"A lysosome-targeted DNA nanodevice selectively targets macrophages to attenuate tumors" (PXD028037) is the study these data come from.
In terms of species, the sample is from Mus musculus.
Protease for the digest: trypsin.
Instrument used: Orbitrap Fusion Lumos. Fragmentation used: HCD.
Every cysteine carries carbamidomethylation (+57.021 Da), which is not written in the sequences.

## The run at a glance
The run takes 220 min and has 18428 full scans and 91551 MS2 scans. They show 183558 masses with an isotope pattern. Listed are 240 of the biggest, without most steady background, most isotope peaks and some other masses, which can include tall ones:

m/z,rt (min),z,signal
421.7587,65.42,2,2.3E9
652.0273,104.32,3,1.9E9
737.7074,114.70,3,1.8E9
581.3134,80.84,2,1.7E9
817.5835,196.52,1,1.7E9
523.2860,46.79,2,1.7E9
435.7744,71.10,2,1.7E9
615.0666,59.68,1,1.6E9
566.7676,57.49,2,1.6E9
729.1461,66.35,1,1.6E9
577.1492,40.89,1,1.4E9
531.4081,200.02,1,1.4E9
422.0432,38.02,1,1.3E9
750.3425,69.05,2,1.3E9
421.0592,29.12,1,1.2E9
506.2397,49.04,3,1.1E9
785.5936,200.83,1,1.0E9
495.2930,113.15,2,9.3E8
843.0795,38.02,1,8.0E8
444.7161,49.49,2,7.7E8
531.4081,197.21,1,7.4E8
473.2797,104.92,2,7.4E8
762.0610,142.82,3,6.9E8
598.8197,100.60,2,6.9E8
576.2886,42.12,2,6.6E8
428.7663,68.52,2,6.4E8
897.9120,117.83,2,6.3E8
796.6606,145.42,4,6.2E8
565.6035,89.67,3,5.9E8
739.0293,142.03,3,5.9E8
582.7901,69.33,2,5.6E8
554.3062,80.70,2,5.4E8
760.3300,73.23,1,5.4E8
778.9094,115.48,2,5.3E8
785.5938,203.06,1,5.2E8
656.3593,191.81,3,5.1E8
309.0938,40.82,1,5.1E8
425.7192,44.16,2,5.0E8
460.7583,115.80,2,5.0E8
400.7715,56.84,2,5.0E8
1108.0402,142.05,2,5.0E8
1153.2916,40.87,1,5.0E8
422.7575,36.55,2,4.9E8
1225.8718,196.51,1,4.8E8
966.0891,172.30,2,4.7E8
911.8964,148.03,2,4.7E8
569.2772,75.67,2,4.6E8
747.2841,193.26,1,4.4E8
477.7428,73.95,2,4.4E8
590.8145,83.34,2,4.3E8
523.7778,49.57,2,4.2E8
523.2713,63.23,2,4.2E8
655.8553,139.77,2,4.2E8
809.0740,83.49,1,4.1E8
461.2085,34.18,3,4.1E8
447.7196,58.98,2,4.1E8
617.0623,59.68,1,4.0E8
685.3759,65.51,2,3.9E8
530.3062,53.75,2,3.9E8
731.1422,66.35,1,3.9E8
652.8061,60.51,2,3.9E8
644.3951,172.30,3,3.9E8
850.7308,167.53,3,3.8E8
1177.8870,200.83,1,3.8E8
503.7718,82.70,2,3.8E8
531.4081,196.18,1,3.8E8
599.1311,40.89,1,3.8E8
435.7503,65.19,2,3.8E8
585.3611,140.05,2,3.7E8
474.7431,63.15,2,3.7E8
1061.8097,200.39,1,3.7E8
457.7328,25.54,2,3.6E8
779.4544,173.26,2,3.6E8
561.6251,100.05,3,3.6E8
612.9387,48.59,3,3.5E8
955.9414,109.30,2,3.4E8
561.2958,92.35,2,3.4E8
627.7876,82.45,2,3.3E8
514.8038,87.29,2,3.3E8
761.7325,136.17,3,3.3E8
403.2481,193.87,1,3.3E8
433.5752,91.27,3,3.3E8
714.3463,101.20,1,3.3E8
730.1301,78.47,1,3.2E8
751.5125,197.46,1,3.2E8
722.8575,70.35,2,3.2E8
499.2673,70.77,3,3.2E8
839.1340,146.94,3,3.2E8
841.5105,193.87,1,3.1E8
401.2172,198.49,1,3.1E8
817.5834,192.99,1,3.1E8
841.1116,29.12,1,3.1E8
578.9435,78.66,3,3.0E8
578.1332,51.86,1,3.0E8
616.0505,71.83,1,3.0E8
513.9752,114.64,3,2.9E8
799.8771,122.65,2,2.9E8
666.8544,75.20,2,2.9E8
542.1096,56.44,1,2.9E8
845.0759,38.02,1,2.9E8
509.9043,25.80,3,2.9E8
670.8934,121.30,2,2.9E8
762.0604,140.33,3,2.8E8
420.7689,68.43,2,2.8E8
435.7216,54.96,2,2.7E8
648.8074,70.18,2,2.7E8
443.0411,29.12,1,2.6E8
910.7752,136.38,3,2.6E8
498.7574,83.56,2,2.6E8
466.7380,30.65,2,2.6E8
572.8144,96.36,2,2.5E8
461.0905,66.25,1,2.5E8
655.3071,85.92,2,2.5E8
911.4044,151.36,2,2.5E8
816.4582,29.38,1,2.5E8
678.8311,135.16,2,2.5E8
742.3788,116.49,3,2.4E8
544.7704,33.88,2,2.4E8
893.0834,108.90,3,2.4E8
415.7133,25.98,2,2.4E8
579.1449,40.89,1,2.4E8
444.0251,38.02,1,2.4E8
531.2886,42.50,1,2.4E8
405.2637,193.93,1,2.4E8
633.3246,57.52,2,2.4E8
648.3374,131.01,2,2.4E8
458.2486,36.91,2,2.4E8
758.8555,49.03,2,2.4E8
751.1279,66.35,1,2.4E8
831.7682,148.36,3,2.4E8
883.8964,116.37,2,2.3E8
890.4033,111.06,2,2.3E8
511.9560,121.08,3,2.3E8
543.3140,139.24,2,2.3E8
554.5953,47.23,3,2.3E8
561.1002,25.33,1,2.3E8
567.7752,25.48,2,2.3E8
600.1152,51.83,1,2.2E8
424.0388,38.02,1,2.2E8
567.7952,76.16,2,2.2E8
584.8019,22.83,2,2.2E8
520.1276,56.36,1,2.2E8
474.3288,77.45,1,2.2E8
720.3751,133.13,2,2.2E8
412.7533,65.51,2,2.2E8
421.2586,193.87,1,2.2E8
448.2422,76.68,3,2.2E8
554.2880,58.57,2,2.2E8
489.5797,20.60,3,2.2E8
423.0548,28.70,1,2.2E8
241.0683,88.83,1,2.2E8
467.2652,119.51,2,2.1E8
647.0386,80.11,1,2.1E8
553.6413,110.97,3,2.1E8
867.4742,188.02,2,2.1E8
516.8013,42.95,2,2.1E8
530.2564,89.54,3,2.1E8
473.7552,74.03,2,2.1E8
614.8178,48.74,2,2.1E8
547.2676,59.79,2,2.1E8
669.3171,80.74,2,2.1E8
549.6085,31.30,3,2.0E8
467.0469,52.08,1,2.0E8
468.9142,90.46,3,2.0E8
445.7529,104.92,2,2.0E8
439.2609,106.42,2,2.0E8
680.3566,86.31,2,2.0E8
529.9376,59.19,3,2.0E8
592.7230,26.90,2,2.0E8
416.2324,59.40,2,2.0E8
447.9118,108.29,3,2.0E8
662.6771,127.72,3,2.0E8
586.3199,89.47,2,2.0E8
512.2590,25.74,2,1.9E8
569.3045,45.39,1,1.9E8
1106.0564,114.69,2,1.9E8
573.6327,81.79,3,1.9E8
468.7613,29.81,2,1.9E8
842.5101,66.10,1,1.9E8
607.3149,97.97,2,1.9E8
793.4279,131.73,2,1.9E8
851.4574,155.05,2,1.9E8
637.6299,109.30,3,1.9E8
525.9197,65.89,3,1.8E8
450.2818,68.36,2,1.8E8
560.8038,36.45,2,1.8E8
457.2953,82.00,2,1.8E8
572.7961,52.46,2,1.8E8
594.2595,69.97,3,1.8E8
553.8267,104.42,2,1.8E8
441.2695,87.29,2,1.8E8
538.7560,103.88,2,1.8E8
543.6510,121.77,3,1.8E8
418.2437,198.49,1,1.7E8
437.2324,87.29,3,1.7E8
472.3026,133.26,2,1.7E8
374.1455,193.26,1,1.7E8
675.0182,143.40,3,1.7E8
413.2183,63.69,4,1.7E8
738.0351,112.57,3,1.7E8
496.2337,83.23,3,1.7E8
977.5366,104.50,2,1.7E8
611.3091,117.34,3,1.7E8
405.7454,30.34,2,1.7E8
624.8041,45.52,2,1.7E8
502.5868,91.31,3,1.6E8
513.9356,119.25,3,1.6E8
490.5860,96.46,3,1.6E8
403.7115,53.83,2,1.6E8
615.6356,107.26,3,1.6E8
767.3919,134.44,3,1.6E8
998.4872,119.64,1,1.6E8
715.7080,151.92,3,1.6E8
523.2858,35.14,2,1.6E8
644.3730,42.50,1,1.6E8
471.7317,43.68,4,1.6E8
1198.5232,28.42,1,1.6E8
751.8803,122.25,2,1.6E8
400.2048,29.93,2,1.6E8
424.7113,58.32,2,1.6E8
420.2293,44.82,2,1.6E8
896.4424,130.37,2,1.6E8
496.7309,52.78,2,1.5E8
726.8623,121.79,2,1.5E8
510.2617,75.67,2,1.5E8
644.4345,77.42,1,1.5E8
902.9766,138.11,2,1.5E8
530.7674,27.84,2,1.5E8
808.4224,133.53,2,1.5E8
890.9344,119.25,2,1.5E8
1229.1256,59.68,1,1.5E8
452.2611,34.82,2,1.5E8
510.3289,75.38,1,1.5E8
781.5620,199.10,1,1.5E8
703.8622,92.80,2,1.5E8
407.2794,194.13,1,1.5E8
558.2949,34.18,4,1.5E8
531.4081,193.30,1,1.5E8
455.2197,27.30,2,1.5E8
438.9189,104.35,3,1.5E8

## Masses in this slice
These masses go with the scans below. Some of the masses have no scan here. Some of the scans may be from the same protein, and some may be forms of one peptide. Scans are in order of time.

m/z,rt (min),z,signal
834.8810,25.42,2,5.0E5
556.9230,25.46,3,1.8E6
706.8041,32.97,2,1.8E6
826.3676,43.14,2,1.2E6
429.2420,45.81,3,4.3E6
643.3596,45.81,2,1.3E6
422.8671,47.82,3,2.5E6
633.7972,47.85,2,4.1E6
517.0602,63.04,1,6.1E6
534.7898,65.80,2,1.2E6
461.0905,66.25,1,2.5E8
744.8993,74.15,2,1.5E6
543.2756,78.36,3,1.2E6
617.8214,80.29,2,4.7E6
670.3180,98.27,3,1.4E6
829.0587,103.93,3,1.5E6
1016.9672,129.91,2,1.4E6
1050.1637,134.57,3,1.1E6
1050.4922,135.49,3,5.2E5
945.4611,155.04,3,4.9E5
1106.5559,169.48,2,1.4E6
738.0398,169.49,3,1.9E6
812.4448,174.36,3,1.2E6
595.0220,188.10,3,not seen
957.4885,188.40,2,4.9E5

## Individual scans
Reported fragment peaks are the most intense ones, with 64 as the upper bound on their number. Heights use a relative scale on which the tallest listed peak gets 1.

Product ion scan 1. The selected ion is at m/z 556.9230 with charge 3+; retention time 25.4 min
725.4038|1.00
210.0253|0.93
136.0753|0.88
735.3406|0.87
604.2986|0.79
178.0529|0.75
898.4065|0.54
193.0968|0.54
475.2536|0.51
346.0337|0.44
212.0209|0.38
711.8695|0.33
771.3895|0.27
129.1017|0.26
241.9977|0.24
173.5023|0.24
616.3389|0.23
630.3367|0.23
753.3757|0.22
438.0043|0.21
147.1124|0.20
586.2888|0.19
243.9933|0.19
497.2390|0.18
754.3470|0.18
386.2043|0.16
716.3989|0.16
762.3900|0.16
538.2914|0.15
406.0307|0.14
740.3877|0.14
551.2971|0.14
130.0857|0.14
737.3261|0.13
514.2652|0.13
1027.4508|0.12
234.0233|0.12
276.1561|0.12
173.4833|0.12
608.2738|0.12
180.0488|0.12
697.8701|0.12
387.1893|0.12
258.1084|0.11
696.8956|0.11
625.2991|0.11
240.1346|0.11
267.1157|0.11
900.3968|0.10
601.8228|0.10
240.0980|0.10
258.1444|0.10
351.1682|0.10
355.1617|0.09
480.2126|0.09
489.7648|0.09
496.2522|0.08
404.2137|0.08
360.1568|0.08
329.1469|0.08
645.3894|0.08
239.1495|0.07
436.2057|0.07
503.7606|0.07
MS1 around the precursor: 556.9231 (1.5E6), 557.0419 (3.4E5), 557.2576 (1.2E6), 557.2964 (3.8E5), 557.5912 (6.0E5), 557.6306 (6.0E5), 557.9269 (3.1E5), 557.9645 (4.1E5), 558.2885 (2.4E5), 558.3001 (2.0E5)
Peak labels: 129.1017 (y1-H2O), 130.0857 (y1-NH3), 136.0753 (immonium Y), 147.1124 (y1), 239.1495 (b2-H2O), 240.1346 (b2-NH3), 258.1444 (y2-H2O), 276.1561 (y2), 329.1469 (int. EAQ), 386.2043 (b3), 387.1893 (y3-NH3), 404.2137 (y3), 475.2536 (y4), 496.2522 (b4-H2O), 497.2390 (b4-NH3), 514.2652 (b4), 586.2888 (y5-H2O), 604.2986 (y5), 625.2991 (b5-NH3), 735.3406 (y6), 754.3470 (b6-NH3), 898.4065 (y7), 1027.4508 (y8)
First choice: QKEQQEYMEAQEK [0.99]
Source protein: Guanylate-binding protein 6 (Gbp6, A0A0G2JDV3)

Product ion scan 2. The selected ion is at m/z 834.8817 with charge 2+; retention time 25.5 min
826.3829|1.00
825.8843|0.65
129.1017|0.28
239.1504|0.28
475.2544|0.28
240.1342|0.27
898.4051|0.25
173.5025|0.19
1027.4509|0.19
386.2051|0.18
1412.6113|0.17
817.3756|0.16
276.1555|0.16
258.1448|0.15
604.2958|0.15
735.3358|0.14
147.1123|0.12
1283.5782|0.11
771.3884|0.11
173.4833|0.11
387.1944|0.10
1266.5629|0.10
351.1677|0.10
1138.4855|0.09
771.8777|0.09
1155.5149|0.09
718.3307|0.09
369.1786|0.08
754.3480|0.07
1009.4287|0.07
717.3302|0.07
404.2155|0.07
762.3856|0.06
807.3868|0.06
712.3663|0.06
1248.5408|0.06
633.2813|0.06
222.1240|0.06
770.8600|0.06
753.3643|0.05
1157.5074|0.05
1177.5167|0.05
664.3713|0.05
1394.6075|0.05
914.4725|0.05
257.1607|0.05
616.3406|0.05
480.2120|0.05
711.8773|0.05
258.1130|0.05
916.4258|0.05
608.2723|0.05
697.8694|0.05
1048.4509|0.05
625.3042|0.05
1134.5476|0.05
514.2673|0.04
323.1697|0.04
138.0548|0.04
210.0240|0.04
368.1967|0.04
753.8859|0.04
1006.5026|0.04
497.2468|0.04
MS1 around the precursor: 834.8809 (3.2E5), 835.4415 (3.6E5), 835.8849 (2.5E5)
Same neutral mass as scan 1, in a different charge state and at about the same time. The peaks in common include scan 1's y1, y2, y3, y4, y5, y6, y7 and y8.
Peak labels: 129.1017 (y1-H2O), 147.1123 (y1), 239.1504 (b2-H2O), 240.1342 (b2-NH3), 257.1607 (b2), 258.1448 (y2-H2O), 276.1555 (y2), 368.1967 (b3-H2O), 369.1786 (b3-NH3), 386.2051 (b3), 387.1944 (y3-NH3), 404.2155 (y3), 475.2544 (y4), 497.2468 (b4-NH3), 514.2673 (b4), 604.2958 (y5), 625.3042 (b5-NH3), 633.2813 (b10++), 717.3302 (y6-H2O), 735.3358 (y6), 753.3643 (b6-H2O), 754.3480 (b6-NH3), 770.8600 (y12++), 825.8843 (p-H2O++), 826.3829 (p-NH3++), 898.4051 (y7), 916.4258 (b7-H2O), 1009.4287 (y8-H2O), 1027.4509 (y8), 1048.4509 (b8-NH3), 1138.4855 (y9-NH3), 1155.5149 (y9), 1248.5408 (b10-NH3), 1266.5629 (y10-NH3), 1283.5782 (y10), 1394.6075 (y11-H2O), 1412.6113 (y11)
First choice: QKEQQEYMEAQEK [0.99]
Source protein: Guanylate-binding protein 6 (Gbp6, A0A0G2JDV3)

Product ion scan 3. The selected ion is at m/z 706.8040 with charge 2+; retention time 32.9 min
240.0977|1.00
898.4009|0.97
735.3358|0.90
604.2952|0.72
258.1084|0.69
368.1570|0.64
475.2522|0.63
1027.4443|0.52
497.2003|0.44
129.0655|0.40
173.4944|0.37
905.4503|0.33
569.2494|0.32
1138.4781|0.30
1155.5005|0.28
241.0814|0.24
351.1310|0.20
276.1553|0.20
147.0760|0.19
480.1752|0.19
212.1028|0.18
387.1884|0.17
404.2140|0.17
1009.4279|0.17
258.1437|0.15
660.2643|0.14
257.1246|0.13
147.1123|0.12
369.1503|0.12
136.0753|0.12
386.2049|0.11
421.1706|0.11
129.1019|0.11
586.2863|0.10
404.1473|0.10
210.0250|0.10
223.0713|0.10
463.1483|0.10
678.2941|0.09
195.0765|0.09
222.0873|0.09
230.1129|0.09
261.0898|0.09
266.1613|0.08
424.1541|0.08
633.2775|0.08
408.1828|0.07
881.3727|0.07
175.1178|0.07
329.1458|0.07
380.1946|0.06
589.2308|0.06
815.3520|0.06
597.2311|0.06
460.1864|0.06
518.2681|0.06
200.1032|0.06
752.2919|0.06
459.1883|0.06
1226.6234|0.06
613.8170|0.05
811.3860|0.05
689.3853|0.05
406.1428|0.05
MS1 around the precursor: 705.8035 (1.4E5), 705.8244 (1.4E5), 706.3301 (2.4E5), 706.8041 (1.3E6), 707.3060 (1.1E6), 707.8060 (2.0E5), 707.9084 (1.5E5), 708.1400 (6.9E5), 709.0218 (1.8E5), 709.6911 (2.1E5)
Relative to scan 1, this peptide measures about 256.15 Da lighter. The peaks in common include scan 1's y1, y2, y3, y4, y5, y6, y7 and y8. Moved by the same mass: that scan's b4 to 258.1084 (b2 here).
Peak labels: 129.1019 (y1-H2O), 136.0753 (immonium Y), 147.1123 (y1), 200.1032 (int. AQ), 230.1129 (a2), 240.0977 (b2-H2O), 241.0814 (b2-NH3), 257.1246 (int. QQ), 258.1084 (b2), 258.1437 (y2-H2O), 261.0898 (int. ME), 276.1553 (y2), 329.1458 (int. EAQ), 368.1570 (b3-H2O), 386.2049 (y3-H2O), 387.1884 (y3-NH3), 404.2140 (y3), 406.1428 (int. EYM-H2O), 421.1706 (int. QEY), 424.1541 (int. EYM), 460.1864 (int. MEAQ), 475.2522 (y4), 497.2003 (b4-H2O), 569.2494 (y9-H2O++), 586.2863 (y5-H2O), 604.2952 (y5), 633.2775 (y10-H2O++), 660.2643 (b5-H2O), 735.3358 (y6), 881.3727 (y7-NH3), 898.4009 (y7), 1009.4279 (y8-H2O), 1027.4443 (y8), 1138.4781 (y9-NH3), 1155.5005 (y9)
First choice: EQQEYMEAQEK [0.99]
Source protein: Guanylate-binding protein 6 (Gbp6, A0A0G2JDV3)

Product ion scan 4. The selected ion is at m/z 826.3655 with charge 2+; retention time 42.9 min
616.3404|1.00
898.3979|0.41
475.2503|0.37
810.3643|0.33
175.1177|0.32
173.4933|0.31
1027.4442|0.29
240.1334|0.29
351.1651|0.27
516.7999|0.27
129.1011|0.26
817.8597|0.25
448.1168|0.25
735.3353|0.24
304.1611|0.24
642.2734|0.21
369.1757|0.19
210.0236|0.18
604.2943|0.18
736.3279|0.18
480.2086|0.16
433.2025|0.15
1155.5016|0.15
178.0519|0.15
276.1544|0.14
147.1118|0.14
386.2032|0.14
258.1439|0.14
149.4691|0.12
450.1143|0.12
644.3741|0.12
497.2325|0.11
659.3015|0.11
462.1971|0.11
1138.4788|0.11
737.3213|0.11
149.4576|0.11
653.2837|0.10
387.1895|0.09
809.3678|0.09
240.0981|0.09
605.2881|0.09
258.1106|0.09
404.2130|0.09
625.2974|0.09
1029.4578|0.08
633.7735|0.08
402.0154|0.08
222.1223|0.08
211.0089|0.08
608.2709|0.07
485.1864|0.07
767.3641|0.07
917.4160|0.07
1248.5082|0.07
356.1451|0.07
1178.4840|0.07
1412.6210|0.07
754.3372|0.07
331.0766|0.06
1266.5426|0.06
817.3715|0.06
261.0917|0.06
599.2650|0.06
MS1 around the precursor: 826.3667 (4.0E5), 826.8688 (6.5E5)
Relative to scan 1, this peptide measures about 17.03 Da lighter. The peaks in common include scan 1's y1, y2, y3, y4, y5, y6, y7 and y8. Moved by the same mass: that scan's b3 to 369.1757, b4 to 497.2325.
Peak labels: 129.1011 (y1-H2O), 147.1118 (y1), 222.1223 (b2-H2O), 240.0981 (int. EQ-H2O), 240.1334 (b2), 258.1106 (int. EQ), 258.1439 (y2-H2O), 261.0917 (int. ME), 276.1544 (y2), 351.1651 (b3-H2O), 369.1757 (b3), 386.2032 (y3-H2O), 387.1895 (y3-NH3), 404.2130 (y3), 475.2503 (y4), 480.2086 (b4-NH3), 497.2325 (b4), 604.2943 (y5), 608.2709 (b5-NH3), 625.2974 (b5), 633.7735 (y10-NH3++), 642.2734 (y10++), 735.3353 (y6), 736.3279 (b6-H2O), 737.3213 (b6-NH3), 754.3372 (b6), 817.3715 (p-H2O++), 817.8597 (p-NH3++), 898.3979 (y7), 917.4160 (b7), 1027.4442 (y8), 1138.4788 (y9-NH3), 1155.5016 (y9), 1248.5082 (b10), 1266.5426 (y10-NH3), 1412.6210 (y11)
First choice: (-17.03)-QKEQQEYMEAQEK [0.99]
Source protein: Guanylate-binding protein 6 (Gbp6, A0A0G2JDV3)

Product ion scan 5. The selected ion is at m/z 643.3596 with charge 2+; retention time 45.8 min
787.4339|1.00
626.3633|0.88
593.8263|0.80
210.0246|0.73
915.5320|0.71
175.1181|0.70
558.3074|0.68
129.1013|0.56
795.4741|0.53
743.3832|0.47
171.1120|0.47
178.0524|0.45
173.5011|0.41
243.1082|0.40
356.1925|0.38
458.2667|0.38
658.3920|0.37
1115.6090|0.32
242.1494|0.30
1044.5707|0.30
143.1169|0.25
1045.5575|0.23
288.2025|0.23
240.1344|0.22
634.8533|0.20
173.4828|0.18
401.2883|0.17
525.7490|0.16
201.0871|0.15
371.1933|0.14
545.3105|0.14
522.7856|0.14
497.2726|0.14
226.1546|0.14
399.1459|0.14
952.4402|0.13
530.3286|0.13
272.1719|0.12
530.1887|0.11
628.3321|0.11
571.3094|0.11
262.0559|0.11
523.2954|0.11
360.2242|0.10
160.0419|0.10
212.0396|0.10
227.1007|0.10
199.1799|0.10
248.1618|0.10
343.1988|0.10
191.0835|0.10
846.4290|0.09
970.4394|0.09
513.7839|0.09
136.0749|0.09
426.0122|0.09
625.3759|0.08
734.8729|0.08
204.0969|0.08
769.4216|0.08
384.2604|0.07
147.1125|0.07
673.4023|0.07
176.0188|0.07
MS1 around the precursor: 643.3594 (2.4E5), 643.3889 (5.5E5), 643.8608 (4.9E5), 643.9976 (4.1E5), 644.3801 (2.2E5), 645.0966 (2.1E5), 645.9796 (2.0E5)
Peak labels: 143.1169 (a2), 171.1120 (b2), 175.1181 (y1), 201.0871 (int. AE), 242.1494 (b3), 288.2025 (y2), 343.1988 (a4), 371.1933 (b4), 384.2604 (y3-NH3), 401.2883 (y3), 458.2667 (y7++), 513.7839 (y8-H2O++), 522.7856 (y8++), 530.3286 (y4), 558.3074 (y9++), 593.8263 (y10++), 628.3321 (b6), 634.8533 (p-NH3++), 658.3920 (y5), 769.4216 (y6-H2O), 787.4339 (y6), 915.5320 (y7), 1044.5707 (y8), 1115.6090 (y9)
First choice: VAAEKEQELLR [0.99]
Source protein: Guanylate-binding protein 6 (Gbp6, A0A0G2JDV3)

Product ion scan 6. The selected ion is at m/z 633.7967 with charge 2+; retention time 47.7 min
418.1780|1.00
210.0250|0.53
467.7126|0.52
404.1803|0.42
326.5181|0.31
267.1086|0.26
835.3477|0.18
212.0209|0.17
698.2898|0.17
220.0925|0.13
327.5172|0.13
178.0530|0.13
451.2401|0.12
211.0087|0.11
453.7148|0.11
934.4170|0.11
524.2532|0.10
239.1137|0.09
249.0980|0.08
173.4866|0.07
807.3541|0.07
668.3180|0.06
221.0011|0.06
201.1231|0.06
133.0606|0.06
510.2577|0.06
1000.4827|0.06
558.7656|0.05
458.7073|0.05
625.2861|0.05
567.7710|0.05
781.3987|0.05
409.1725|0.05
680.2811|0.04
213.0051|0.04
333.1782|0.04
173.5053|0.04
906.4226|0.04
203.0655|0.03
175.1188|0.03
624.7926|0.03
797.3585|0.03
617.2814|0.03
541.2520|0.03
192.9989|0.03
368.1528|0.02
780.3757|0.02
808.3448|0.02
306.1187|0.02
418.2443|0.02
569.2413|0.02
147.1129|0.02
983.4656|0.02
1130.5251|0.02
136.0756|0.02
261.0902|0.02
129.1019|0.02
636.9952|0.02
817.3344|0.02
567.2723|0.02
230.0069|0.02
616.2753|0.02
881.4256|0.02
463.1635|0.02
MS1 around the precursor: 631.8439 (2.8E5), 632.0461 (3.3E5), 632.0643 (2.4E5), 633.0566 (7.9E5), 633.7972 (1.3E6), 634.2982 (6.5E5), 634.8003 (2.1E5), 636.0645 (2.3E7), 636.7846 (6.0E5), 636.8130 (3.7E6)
Peak labels: 133.0606 (y1), 201.1231 (int. IS), 203.0655 (y2-NH3), 220.0925 (y2), 239.1137 (a2), 249.0980 (b2-H2O), 267.1086 (b2), 333.1782 (y3), 368.1528 (b3), 409.1725 (b7-H2O++), 418.1780 (b7++), 458.7073 (b8-H2O++), 467.7126 (b8++), 524.2532 (b9++), 558.7656 (b10-H2O++), 567.7710 (b10++), 624.7926 (p-H2O++), 625.2861 (p-NH3++), 680.2811 (b6-H2O), 698.2898 (b6), 807.3541 (a7), 817.3344 (b7-H2O), 835.3477 (b7), 881.4256 (y8-H2O), 906.4226 (a8), 934.4170 (b8), 983.4656 (y9-NH3), 1000.4827 (y9)
First choice: HETWSGHVISN [0.99]
Source protein: Calcium-regulated heat stable protein 1 (Carhsp1, Q9CR86)

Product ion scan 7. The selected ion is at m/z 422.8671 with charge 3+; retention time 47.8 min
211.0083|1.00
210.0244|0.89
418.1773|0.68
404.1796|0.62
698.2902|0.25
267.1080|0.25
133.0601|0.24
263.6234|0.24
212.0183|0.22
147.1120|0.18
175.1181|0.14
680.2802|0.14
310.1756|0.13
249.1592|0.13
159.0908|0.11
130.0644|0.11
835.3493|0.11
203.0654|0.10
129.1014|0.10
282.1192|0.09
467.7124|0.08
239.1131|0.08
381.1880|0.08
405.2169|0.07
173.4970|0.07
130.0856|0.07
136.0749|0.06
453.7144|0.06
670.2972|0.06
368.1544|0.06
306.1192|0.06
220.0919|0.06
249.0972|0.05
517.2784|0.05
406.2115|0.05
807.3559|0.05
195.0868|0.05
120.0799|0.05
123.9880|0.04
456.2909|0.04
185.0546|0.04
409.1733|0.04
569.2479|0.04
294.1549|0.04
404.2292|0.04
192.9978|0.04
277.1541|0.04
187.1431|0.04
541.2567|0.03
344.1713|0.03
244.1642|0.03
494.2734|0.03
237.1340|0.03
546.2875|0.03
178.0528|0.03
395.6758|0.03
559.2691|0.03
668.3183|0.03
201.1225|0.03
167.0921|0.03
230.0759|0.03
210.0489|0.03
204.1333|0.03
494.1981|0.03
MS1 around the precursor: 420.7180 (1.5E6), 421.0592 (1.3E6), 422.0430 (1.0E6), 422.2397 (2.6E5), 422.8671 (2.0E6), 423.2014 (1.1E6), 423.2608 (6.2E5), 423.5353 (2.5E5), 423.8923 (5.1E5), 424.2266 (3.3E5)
The same neutral mass as scan 6, in a different charge state and at about the same time. Shared peaks include scan 6's b2, b3, b6, b7, b7++, b8++, y1 and y2.
Peak labels: 133.0601 (y1), 159.0908 (immonium W), 203.0654 (y2-NH3), 220.0919 (y2), 239.1131 (a2), 249.0972 (b2-H2O), 267.1080 (b2), 282.1192 (int. SGH), 294.1549 (int. GHV), 368.1544 (b3), 381.1880 (int. SGHV), 409.1733 (b7-H2O++), 418.1773 (b7++), 467.7124 (b8++), 670.2972 (a6), 680.2802 (b6-H2O), 698.2902 (b6), 807.3559 (a7), 835.3493 (b7)
First choice: HETWSGHVISN [0.99]
Source protein: Calcium-regulated heat stable protein 1 (Carhsp1, Q9CR86)

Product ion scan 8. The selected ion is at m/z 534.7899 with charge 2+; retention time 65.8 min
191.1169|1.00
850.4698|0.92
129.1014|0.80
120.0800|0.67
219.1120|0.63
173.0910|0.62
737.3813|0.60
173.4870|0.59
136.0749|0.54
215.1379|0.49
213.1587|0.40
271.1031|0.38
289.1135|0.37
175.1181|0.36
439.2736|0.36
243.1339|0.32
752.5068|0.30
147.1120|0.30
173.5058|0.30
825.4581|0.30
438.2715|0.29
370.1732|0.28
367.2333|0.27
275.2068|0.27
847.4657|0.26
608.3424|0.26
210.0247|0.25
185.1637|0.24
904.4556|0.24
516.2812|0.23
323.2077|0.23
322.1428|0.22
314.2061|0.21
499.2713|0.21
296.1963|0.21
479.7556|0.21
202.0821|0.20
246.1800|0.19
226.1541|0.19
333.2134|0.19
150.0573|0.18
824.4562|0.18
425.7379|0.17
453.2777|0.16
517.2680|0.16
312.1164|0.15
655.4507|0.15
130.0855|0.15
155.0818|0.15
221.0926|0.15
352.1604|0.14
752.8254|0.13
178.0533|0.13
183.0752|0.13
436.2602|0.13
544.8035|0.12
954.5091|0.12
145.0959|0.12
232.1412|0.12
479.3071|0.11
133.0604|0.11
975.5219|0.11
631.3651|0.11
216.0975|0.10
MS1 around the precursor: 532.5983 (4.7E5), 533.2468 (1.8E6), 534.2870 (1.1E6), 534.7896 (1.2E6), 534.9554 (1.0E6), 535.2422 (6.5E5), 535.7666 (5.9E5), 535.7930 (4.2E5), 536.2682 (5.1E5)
Peak labels: 120.0800 (immonium F), 129.1014 (y1-H2O), 130.0855 (y1-NH3), 147.1120 (y1), 191.1169 (a2), 219.1120 (b2), 275.2068 (y2), 425.7379 (y7++), 479.3071 (y4), 499.2713 (y8++), 608.3424 (y5), 737.3813 (y6), 850.4698 (y7), 904.4556 (b8-H2O)
First choice: AFLEEGFKK [0.99]
Source protein: Guanylate-binding protein 6 (Gbp6, A0A0G2JDV3)

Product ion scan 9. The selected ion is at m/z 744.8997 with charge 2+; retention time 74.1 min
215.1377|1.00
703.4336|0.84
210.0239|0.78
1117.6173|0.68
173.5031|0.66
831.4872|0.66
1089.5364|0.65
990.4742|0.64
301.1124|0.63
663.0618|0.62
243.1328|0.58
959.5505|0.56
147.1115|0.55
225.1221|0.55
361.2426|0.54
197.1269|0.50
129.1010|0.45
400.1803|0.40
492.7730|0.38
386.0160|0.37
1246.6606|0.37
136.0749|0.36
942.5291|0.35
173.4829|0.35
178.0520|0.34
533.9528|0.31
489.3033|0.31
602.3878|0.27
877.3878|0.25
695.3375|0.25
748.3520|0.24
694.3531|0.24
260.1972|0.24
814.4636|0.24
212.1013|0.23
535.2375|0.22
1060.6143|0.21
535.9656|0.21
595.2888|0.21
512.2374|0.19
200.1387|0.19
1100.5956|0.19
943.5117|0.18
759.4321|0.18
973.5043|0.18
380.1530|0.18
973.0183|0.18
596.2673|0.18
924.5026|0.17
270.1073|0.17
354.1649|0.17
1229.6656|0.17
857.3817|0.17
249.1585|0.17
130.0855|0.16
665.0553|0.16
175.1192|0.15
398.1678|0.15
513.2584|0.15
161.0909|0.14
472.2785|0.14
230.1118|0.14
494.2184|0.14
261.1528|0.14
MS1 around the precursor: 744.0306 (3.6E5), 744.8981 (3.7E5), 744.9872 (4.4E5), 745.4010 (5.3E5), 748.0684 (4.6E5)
Peak labels: 129.1010 (y1-H2O), 130.0855 (y1-NH3), 147.1115 (y1), 212.1013 (int. TQ-H2O), 215.1377 (a2), 225.1221 (b2-H2O), 230.1118 (int. TQ), 243.1328 (b2), 260.1972 (y2), 354.1649 (b3-H2O), 361.2426 (y3), 472.2785 (y4-NH3), 489.3033 (y4), 512.2374 (b5-H2O), 602.3878 (y5), 703.4336 (y6), 814.4636 (y7-NH3), 831.4872 (y7), 942.5291 (y8-NH3), 959.5505 (y8), 1060.6143 (y9), 1100.5956 (y10-NH3), 1117.6173 (y10), 1246.6606 (y11)
First choice: ELEGTQQTLQTIK [0.99]
Source protein: Golgin subfamily A member 3 (Golga3, P55937)
Looks chimeric with: DGQVVLENVSEDGK/2 at m/z 744.86, with 301.1124 (b3), 400.1803 (b4), 535.2375 (y5), 877.3878 (y8), 990.4742 (y9), 1089.5364 (y10)

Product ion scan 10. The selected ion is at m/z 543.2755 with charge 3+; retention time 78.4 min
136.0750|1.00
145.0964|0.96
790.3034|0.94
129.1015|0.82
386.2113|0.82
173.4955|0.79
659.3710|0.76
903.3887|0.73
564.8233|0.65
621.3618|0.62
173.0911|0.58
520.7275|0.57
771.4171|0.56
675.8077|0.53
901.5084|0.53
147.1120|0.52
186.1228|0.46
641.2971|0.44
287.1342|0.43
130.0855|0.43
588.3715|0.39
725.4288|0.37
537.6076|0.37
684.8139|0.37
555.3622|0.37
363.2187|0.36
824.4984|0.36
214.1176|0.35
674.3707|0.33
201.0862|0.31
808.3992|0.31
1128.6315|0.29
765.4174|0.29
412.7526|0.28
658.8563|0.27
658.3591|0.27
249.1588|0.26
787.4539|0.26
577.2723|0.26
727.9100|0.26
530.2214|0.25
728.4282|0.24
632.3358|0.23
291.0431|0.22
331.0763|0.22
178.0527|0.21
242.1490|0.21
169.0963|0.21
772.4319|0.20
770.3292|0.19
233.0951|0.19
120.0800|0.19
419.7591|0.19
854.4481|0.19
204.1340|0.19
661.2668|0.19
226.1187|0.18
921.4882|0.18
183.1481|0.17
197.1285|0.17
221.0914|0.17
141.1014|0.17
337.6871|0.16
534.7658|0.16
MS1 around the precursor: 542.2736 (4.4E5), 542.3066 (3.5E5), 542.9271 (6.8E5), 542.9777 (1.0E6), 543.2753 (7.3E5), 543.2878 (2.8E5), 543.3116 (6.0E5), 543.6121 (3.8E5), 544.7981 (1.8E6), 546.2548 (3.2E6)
Peak labels: 129.1015 (y1-H2O), 130.0855 (y1-NH3), 147.1120 (y1), 363.2187 (y6++), 419.7591 (y7++), 520.7275 (b8++), 530.2214 (b4), 577.2723 (b9++), 588.3715 (y5), 641.2971 (b10++), 661.2668 (b5), 675.8077 (b11-H2O++), 684.8139 (b11++), 725.4288 (y6), 790.3034 (b6), 903.3887 (b7)
First choice: ERDEMEIHLQSLK [0.99]
Source protein: Golgin subfamily A member 3 (Golga3, P55937)

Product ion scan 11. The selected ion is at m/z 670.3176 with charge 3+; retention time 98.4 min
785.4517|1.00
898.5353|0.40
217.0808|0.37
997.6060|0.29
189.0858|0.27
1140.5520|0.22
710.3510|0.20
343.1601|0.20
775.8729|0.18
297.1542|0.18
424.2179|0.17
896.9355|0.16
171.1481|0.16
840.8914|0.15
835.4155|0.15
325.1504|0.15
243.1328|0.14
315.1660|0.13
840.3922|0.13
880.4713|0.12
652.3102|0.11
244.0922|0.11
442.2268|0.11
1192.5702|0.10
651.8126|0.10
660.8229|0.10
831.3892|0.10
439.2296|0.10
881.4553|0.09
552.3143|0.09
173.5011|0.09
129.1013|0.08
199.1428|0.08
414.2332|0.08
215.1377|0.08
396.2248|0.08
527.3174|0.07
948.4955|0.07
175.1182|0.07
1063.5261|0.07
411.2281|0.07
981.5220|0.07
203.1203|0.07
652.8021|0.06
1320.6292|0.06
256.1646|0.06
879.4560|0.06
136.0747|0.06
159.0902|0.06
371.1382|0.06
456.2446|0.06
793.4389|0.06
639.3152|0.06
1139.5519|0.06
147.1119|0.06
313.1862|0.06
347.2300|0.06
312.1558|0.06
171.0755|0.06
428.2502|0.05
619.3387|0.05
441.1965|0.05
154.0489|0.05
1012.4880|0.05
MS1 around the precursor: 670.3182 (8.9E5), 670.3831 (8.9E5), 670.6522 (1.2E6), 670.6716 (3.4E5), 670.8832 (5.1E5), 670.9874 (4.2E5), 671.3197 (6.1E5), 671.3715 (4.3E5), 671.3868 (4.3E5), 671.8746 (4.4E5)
Peak labels: 129.1013 (y1-H2O), 147.1119 (y1), 189.0858 (a2), 217.0808 (b2), 312.1558 (b3-H2O), 441.1965 (b4-H2O), 619.3387 (y5), 651.8126 (y11-H2O++), 652.3102 (y11-NH3++), 660.8229 (y11++), 710.3510 (y12++), 775.8729 (y13++), 831.3892 (y14-H2O++), 835.4155 (y7), 840.3922 (y14++), 840.8914 (y14++ isotope), 896.9355 (y15++), 948.4955 (y8), 1063.5261 (y9), 1192.5702 (y10), 1320.6292 (y11)
First choice: SELEMVQEDLSETQKDK [0.99]
Source protein: Golgin subfamily A member 3 (Golga3, P55937)
Looks chimeric with: EGGVVLPGNAVISK/2 at m/z 670.38, with 244.0922 (b3), 343.1601 (b4), 347.2300 (y3), 442.2268 (b5), 785.4517 (y8), 898.5353 (y9), 997.6060 (y10)

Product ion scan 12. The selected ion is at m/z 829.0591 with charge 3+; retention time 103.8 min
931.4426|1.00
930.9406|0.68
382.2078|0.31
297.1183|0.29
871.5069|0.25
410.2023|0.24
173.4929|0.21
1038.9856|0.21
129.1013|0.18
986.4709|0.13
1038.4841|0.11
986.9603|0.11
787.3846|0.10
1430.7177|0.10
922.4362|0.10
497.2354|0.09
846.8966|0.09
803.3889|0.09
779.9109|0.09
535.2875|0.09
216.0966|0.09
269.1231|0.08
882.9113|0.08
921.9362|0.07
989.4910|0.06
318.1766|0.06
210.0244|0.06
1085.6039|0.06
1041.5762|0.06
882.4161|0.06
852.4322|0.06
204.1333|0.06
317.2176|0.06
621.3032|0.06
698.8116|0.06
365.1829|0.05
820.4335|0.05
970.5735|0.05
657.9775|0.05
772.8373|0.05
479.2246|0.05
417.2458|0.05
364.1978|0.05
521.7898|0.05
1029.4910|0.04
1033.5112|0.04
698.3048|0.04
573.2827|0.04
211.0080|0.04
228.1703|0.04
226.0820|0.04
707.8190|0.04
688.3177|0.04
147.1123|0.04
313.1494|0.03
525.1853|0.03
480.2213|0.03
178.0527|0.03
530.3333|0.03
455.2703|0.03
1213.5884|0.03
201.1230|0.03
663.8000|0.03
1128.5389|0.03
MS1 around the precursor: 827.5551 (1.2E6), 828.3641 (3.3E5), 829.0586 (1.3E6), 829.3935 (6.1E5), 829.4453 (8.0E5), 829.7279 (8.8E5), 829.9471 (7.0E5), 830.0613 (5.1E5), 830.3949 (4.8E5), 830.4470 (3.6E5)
Peak labels: 129.1013 (y1-H2O), 147.1123 (y1), 204.1333 (y2), 216.0966 (int. ASG), 226.0820 (b2), 269.1231 (a3), 297.1183 (b3), 313.1494 (int. SQP), 317.2176 (y3), 382.2078 (a4), 410.2023 (b4), 479.2246 (b5-H2O), 497.2354 (b5), 535.2875 (y5), 803.3889 (y15++), 846.8966 (y16++), 852.4322 (y8), 882.4161 (y17++), 882.9113 (y17++ isotope), 921.9362 (y18-H2O++), 922.4362 (y18-NH3++), 930.9406 (y18++), 931.4426 (y18++ isotope), 989.4910 (y9), 1029.4910 (y20-H2O++), 1038.4841 (y20++), 1038.9856 (y20++ isotope), 1213.5884 (y11)
First choice: (-17.03)-QNAISQPASGSTFSHHSMVSMLGK [0.99]
Source protein: Ubiquitin-associated protein 2-like (Ubap2l, Q80X50)
Looks chimeric with: VKDTEDVPMILVGNK/2 at m/z 829.45, with 228.1703 (b2), 318.1766 (y3), 417.2458 (y4), 530.3333 (y5), 688.3177 (b6), 787.3846 (b7), 871.5069 (y8), 970.5735 (y9), 1085.6039 (y10), 1430.7177 (y13)

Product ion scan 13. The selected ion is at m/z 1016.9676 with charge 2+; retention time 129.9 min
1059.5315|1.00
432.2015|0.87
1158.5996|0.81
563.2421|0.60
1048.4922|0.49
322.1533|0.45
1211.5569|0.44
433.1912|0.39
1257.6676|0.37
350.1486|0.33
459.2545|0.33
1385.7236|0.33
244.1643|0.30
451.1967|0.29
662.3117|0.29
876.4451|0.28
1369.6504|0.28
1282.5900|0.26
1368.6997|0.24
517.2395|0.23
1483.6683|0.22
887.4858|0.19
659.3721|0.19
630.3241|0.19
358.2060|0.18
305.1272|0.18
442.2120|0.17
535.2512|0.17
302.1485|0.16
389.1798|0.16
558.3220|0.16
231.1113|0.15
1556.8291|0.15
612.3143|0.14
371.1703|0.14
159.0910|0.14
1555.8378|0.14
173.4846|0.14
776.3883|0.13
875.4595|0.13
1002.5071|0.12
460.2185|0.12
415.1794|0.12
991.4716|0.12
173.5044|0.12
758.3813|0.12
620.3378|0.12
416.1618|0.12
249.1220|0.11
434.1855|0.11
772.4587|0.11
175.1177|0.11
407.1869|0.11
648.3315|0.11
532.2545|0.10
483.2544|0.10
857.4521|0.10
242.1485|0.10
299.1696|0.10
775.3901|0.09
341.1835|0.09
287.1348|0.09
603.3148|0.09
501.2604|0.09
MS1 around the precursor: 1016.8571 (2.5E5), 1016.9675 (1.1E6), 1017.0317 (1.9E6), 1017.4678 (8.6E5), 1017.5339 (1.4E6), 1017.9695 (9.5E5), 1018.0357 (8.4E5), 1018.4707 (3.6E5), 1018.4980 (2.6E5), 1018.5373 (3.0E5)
Peak labels: 159.0910 (immonium W), 175.1177 (y1), 322.1533 (a2), 350.1486 (b2), 415.1794 (y3-NH3), 432.2015 (y3), 433.1912 (b3-H2O), 451.1967 (b3), 532.2545 (b4-H2O), 563.2421 (y4), 662.3117 (y5), 775.3901 (y6), 876.4451 (y7), 991.4716 (y8), 1048.4922 (y9), 1211.5569 (y10), 1282.5900 (y11), 1483.6683 (y13)
First choice: WYTVNSAYGDTIVMPCR [0.99]
Source protein: CD166 antigen (Alcam, Q61490)

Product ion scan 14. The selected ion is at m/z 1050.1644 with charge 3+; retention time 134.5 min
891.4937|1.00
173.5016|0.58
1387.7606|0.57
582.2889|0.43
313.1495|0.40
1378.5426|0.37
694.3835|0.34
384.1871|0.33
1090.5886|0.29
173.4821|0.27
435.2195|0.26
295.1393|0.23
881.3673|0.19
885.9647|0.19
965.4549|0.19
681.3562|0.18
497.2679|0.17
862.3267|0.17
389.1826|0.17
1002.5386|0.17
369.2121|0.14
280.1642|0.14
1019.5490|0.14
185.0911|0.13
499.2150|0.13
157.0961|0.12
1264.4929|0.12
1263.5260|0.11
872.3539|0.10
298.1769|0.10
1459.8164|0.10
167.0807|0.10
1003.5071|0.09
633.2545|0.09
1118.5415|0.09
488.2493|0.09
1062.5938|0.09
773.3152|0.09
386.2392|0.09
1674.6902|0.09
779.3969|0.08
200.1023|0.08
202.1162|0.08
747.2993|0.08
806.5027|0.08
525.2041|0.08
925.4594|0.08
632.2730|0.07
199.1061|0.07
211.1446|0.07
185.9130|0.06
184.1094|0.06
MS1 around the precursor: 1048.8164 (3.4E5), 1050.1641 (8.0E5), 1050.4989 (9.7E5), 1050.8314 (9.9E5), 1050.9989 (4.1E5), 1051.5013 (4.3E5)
Peak labels: 157.0961 (int. PS-CO), 167.0807 (int. PS-H2O), 185.0911 (int. PS), 199.1061 (b2), 200.1023 (int. QA), 211.1446 (int. PL), 280.1642 (int. PSL-H2O), 295.1393 (int. PSQ-H2O), 298.1769 (int. PSL), 313.1495 (int. PSQ), 369.2121 (int. APSL), 384.1871 (int. PSQA), 435.2195 (y4), 497.2679 (int. PSLAQ), 582.2889 (y5), 633.2545 (b6), 681.3562 (y6), 694.3835 (y13++), 747.2993 (b7), 862.3267 (b8), 885.9647 (y17++), 891.4937 (y8), 1019.5490 (y9), 1090.5886 (y10), 1263.5260 (b12), 1378.5426 (b13), 1387.7606 (y13)
First choice: TPSSMENDSSNLDPSQAPSLAQPLVFSNSK [0.90]
Source protein: Ubiquitin-associated protein 2-like (Ubap2l, Q80X50)

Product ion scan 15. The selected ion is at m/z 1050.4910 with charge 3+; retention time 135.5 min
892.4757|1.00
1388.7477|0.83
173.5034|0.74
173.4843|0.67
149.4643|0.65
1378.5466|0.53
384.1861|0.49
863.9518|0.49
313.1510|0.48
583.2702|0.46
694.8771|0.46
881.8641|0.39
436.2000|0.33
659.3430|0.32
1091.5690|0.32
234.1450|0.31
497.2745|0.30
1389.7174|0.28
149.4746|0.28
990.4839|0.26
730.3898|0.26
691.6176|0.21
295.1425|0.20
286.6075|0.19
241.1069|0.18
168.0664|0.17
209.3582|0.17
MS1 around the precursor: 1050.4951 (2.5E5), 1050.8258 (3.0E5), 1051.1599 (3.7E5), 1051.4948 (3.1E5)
Relative to scan 14, this peptide measures about 0.98 Da heavier. The peaks in common include scan 14's b13. Shifted by that mass: scan 14's y4 to 436.2000, y5 to 583.2702, y8 to 892.4757, y10 to 1091.5690, y13 to 1388.7477.
Peak labels: 234.1450 (y2), 313.1510 (int. PSQ), 384.1861 (int. PSQA), 436.2000 (y4), 497.2745 (int. PSLAQ), 583.2702 (y5), 659.3430 (int. PLVFSN(+0.98)), 694.8771 (y13++), 730.3898 (y14++), 892.4757 (y8), 1091.5690 (y10), 1378.5466 (b13), 1388.7477 (y13)
First choice: TPSSMENDSSNLDPSQAPSLAQPLVFSN(+0.98)SK [0.90]
Source protein: Ubiquitin-associated protein 2-like (Ubap2l, Q80X50)

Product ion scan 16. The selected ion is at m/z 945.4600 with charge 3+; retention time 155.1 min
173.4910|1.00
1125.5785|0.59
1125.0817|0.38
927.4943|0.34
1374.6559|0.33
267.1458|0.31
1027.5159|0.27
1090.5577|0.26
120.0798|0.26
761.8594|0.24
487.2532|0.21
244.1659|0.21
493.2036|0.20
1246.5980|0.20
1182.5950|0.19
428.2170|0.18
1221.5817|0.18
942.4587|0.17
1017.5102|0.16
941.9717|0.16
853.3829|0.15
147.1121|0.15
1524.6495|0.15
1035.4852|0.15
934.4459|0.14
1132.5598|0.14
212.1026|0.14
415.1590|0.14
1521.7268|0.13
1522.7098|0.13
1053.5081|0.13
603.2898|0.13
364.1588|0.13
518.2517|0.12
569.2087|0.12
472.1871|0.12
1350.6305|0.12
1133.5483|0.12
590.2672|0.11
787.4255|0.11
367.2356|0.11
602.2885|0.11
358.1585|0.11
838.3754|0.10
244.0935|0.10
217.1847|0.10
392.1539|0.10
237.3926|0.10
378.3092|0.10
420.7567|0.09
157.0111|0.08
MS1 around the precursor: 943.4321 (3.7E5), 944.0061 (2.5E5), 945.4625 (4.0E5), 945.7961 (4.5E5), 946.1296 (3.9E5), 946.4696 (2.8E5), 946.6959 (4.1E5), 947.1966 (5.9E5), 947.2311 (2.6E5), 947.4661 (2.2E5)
Peak labels: 120.0798 (immonium F), 147.1121 (y1), 212.1026 (b3), 244.1659 (y2), 367.2356 (int. PVAV), 472.1871 (b5), 487.2532 (y4), 569.2087 (b6-NH3), 602.2885 (y5), 853.3829 (b9), 934.4459 (b10-H2O), 941.9717 (y17++), 1017.5102 (y9), 1035.4852 (b11-H2O), 1053.5081 (b11), 1125.0817 (y21++), 1125.5785 (y21++ isotope), 1132.5598 (y10), 1246.5980 (y11), 1374.6559 (y13), 1521.7268 (y14)
First choice: GPGMENPVAVTIFFGANDSSLKDENPK [0.99]
Source protein: Isoamyl acetate-hydrolyzing esterase 1 homolog (Iah1, Q9DB29)

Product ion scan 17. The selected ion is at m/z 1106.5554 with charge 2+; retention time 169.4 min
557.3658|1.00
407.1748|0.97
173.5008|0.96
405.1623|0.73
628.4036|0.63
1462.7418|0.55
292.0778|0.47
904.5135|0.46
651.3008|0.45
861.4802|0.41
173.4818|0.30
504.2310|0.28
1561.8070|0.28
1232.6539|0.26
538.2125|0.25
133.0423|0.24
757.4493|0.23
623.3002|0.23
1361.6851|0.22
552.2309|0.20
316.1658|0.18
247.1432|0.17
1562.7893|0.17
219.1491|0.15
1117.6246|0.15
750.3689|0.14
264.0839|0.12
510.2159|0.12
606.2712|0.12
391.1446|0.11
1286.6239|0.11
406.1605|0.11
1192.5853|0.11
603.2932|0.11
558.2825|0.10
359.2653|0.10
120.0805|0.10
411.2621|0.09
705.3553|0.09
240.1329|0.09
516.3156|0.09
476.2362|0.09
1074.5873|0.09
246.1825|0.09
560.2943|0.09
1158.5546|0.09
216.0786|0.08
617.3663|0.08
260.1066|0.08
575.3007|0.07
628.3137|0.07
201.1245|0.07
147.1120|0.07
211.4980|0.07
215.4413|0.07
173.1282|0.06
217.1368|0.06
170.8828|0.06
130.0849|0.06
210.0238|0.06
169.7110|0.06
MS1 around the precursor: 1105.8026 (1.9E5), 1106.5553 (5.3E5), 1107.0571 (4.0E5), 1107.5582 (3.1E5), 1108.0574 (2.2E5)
Peak labels: 120.0805 (immonium F), 130.0849 (y1-NH3), 133.0423 (immonium C(cam)), 147.1120 (y1), 173.1282 (int. VT-CO), 201.1245 (int. VT), 219.1491 (a2), 246.1825 (y2), 247.1432 (b2), 260.1066 (int. VC), 264.0839 (int. CM-CO), 292.0778 (int. CM), 359.2653 (y3), 391.1446 (int. VCM), 405.1623 (int. CML), 407.1748 (b3), 411.2621 (int. PTLV), 504.2310 (int. VCML), 538.2125 (b4), 557.3658 (y5), 623.3002 (a5), 628.4036 (y6), 651.3008 (b5), 750.3689 (b6), 757.4493 (y7), 904.5135 (y8), 1117.6246 (y10), 1232.6539 (y11), 1361.6851 (y12), 1462.7418 (y13), 1561.8070 (y14)
First choice: FVCMLVTEDNVFEAPTLVK [0.99]
Source protein: CD166 antigen (Alcam, Q61490)

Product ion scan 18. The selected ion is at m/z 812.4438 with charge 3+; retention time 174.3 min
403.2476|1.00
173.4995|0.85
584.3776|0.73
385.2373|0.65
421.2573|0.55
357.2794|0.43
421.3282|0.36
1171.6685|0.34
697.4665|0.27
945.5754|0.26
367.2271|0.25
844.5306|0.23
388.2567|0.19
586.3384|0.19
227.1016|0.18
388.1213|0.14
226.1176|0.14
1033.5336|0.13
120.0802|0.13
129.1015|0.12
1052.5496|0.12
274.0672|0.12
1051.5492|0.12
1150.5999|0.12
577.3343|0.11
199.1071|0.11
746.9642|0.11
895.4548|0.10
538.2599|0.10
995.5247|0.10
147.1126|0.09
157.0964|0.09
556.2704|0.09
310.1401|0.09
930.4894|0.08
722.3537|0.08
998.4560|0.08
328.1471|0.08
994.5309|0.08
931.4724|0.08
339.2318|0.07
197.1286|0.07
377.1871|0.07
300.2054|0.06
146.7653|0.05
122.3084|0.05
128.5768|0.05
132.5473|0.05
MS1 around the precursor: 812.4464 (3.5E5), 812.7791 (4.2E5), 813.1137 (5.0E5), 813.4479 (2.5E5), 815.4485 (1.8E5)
Peak labels: 120.0802 (immonium F), 129.1015 (y1-H2O), 147.1126 (y1), 226.1176 (b3), 388.2567 (y3), 538.2599 (b7-H2O), 556.2704 (b7), 577.3343 (y10-H2O++), 584.3776 (y5), 586.3384 (y10++), 697.4665 (y6), 844.5306 (y7), 895.4548 (b10), 945.5754 (y8), 994.5309 (b11), 1033.5336 (b12-H2O), 1051.5492 (b12), 1052.5496 (b12 isotope), 1150.5999 (b13), 1171.6685 (y10)
First choice: AGPAGTTPELVGVNPETFLPVLQK [0.99]
Source protein: Two pore channel protein 2 (Tpcn2, Q8BWC0)

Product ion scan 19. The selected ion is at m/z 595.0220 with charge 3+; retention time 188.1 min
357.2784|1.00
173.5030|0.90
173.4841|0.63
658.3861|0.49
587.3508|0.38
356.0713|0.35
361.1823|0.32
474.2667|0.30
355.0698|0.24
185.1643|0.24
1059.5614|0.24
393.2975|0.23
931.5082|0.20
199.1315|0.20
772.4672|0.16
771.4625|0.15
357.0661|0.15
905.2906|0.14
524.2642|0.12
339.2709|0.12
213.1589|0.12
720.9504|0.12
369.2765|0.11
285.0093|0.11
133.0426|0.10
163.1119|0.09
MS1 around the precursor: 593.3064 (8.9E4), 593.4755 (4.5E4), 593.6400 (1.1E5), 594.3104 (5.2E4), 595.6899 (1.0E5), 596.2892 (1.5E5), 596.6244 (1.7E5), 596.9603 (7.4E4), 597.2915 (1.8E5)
Peak labels: 133.0426 (immonium C(cam)), 185.1643 (a2), 213.1589 (b2), 361.1823 (y3), 474.2667 (y4), 587.3508 (y5), 658.3861 (y6), 771.4625 (y7), 931.5082 (y8), 1059.5614 (y10)
First choice: LVALTLLGACLALIGER [0.99]
Source protein: Serum paraoxonase/lactonase 3 (Pon3, Q62087)

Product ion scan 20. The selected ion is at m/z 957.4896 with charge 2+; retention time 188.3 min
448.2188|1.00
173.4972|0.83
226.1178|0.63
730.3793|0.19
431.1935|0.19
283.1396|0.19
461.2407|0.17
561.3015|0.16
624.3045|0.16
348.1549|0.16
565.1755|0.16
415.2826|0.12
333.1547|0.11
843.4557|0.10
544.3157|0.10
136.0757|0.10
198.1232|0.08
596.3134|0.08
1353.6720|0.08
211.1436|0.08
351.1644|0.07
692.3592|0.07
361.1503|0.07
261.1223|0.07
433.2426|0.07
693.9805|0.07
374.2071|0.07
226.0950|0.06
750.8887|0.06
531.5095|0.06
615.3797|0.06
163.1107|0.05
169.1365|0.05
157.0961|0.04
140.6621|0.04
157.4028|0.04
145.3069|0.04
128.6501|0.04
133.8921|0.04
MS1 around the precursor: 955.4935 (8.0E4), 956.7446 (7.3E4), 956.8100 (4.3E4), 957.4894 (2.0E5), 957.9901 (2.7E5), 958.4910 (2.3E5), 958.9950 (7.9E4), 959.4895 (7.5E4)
Peak labels: 433.2426 (y4), 448.2188 (b5), 561.3015 (y5), 596.3134 (b12-H2O++), 1353.6720 (b14)
First choice: FASAAKEGATKFGSQASQK [0.60]
Source protein: ADP-ribosylation factor GTPase-activating protein 1 (Arfgap1, Q9EPJ9), if the peptide is right

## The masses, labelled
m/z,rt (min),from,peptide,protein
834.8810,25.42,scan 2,QKEQQEYMEAQEK,Gbp6
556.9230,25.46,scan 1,QKEQQEYMEAQEK,Gbp6
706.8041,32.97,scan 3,EQQEYMEAQEK,Gbp6
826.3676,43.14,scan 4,(-17.03)-QKEQQEYMEAQEK,Gbp6
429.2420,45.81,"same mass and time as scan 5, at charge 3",VAAEKEQELLR,Gbp6
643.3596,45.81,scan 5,VAAEKEQELLR,Gbp6
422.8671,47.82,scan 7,HETWSGHVISN,Carhsp1
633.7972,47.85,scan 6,HETWSGHVISN,Carhsp1
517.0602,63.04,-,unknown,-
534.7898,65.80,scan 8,AFLEEGFKK,Gbp6
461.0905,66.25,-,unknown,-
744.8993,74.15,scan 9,ELEGTQQTLQTIK,Golga3
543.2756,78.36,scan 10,ERDEMEIHLQSLK,Golga3
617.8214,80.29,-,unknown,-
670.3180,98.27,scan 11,SELEMVQEDLSETQKDK,Golga3
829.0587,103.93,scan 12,(-17.03)-QNAISQPASGSTFSHHSMVSMLGK,Ubap2l
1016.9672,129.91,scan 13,WYTVNSAYGDTIVMPCR,Alcam
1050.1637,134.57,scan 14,TPSSMENDSSNLDPSQAPSLAQPLVFSNSK,Ubap2l
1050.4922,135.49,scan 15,TPSSMENDSSNLDPSQAPSLAQPLVFSN(+0.98)SK,Ubap2l
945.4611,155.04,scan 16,GPGMENPVAVTIFFGANDSSLKDENPK,Iah1
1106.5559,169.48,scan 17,FVCMLVTEDNVFEAPTLVK,Alcam
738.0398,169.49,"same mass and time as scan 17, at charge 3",FVCMLVTEDNVFEAPTLVK,Alcam
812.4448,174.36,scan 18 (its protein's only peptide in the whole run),AGPAGTTPELVGVNPETFLPVLQK,Tpcn2 (rests on one peptide)
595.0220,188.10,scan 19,LVALTLLGACLALIGER,Pon3
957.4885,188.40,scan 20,FASAAKEGATKFGSQASQK (uncertain),"Arfgap1, if the peptide is right"

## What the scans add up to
- Scans 1, 2, 3, 4, 5 and 8: 4 peptides of Guanylate-binding protein 6 (Gbp6, A0A0G2JDV3). These scans cover residues 492-502, 505-517 and 554-562 of its 611 residues.
- Scans 9, 10 and 11: 3 peptides of Golgin subfamily A member 3 (Golga3, P55937). These scans cover residues 924-936 and 1313-1342 of its 1487 residues.
- Scans 12, 14 and 15: 2 peptides of Ubiquitin-associated protein 2-like (Ubap2l, Q80X50). These scans cover residues 311-364 of its 1107 residues.
- Scans 13 and 17: 2 peptides of CD166 antigen (Alcam, Q61490). These scans cover residues 28-44 and 111-129 of its 583 residues.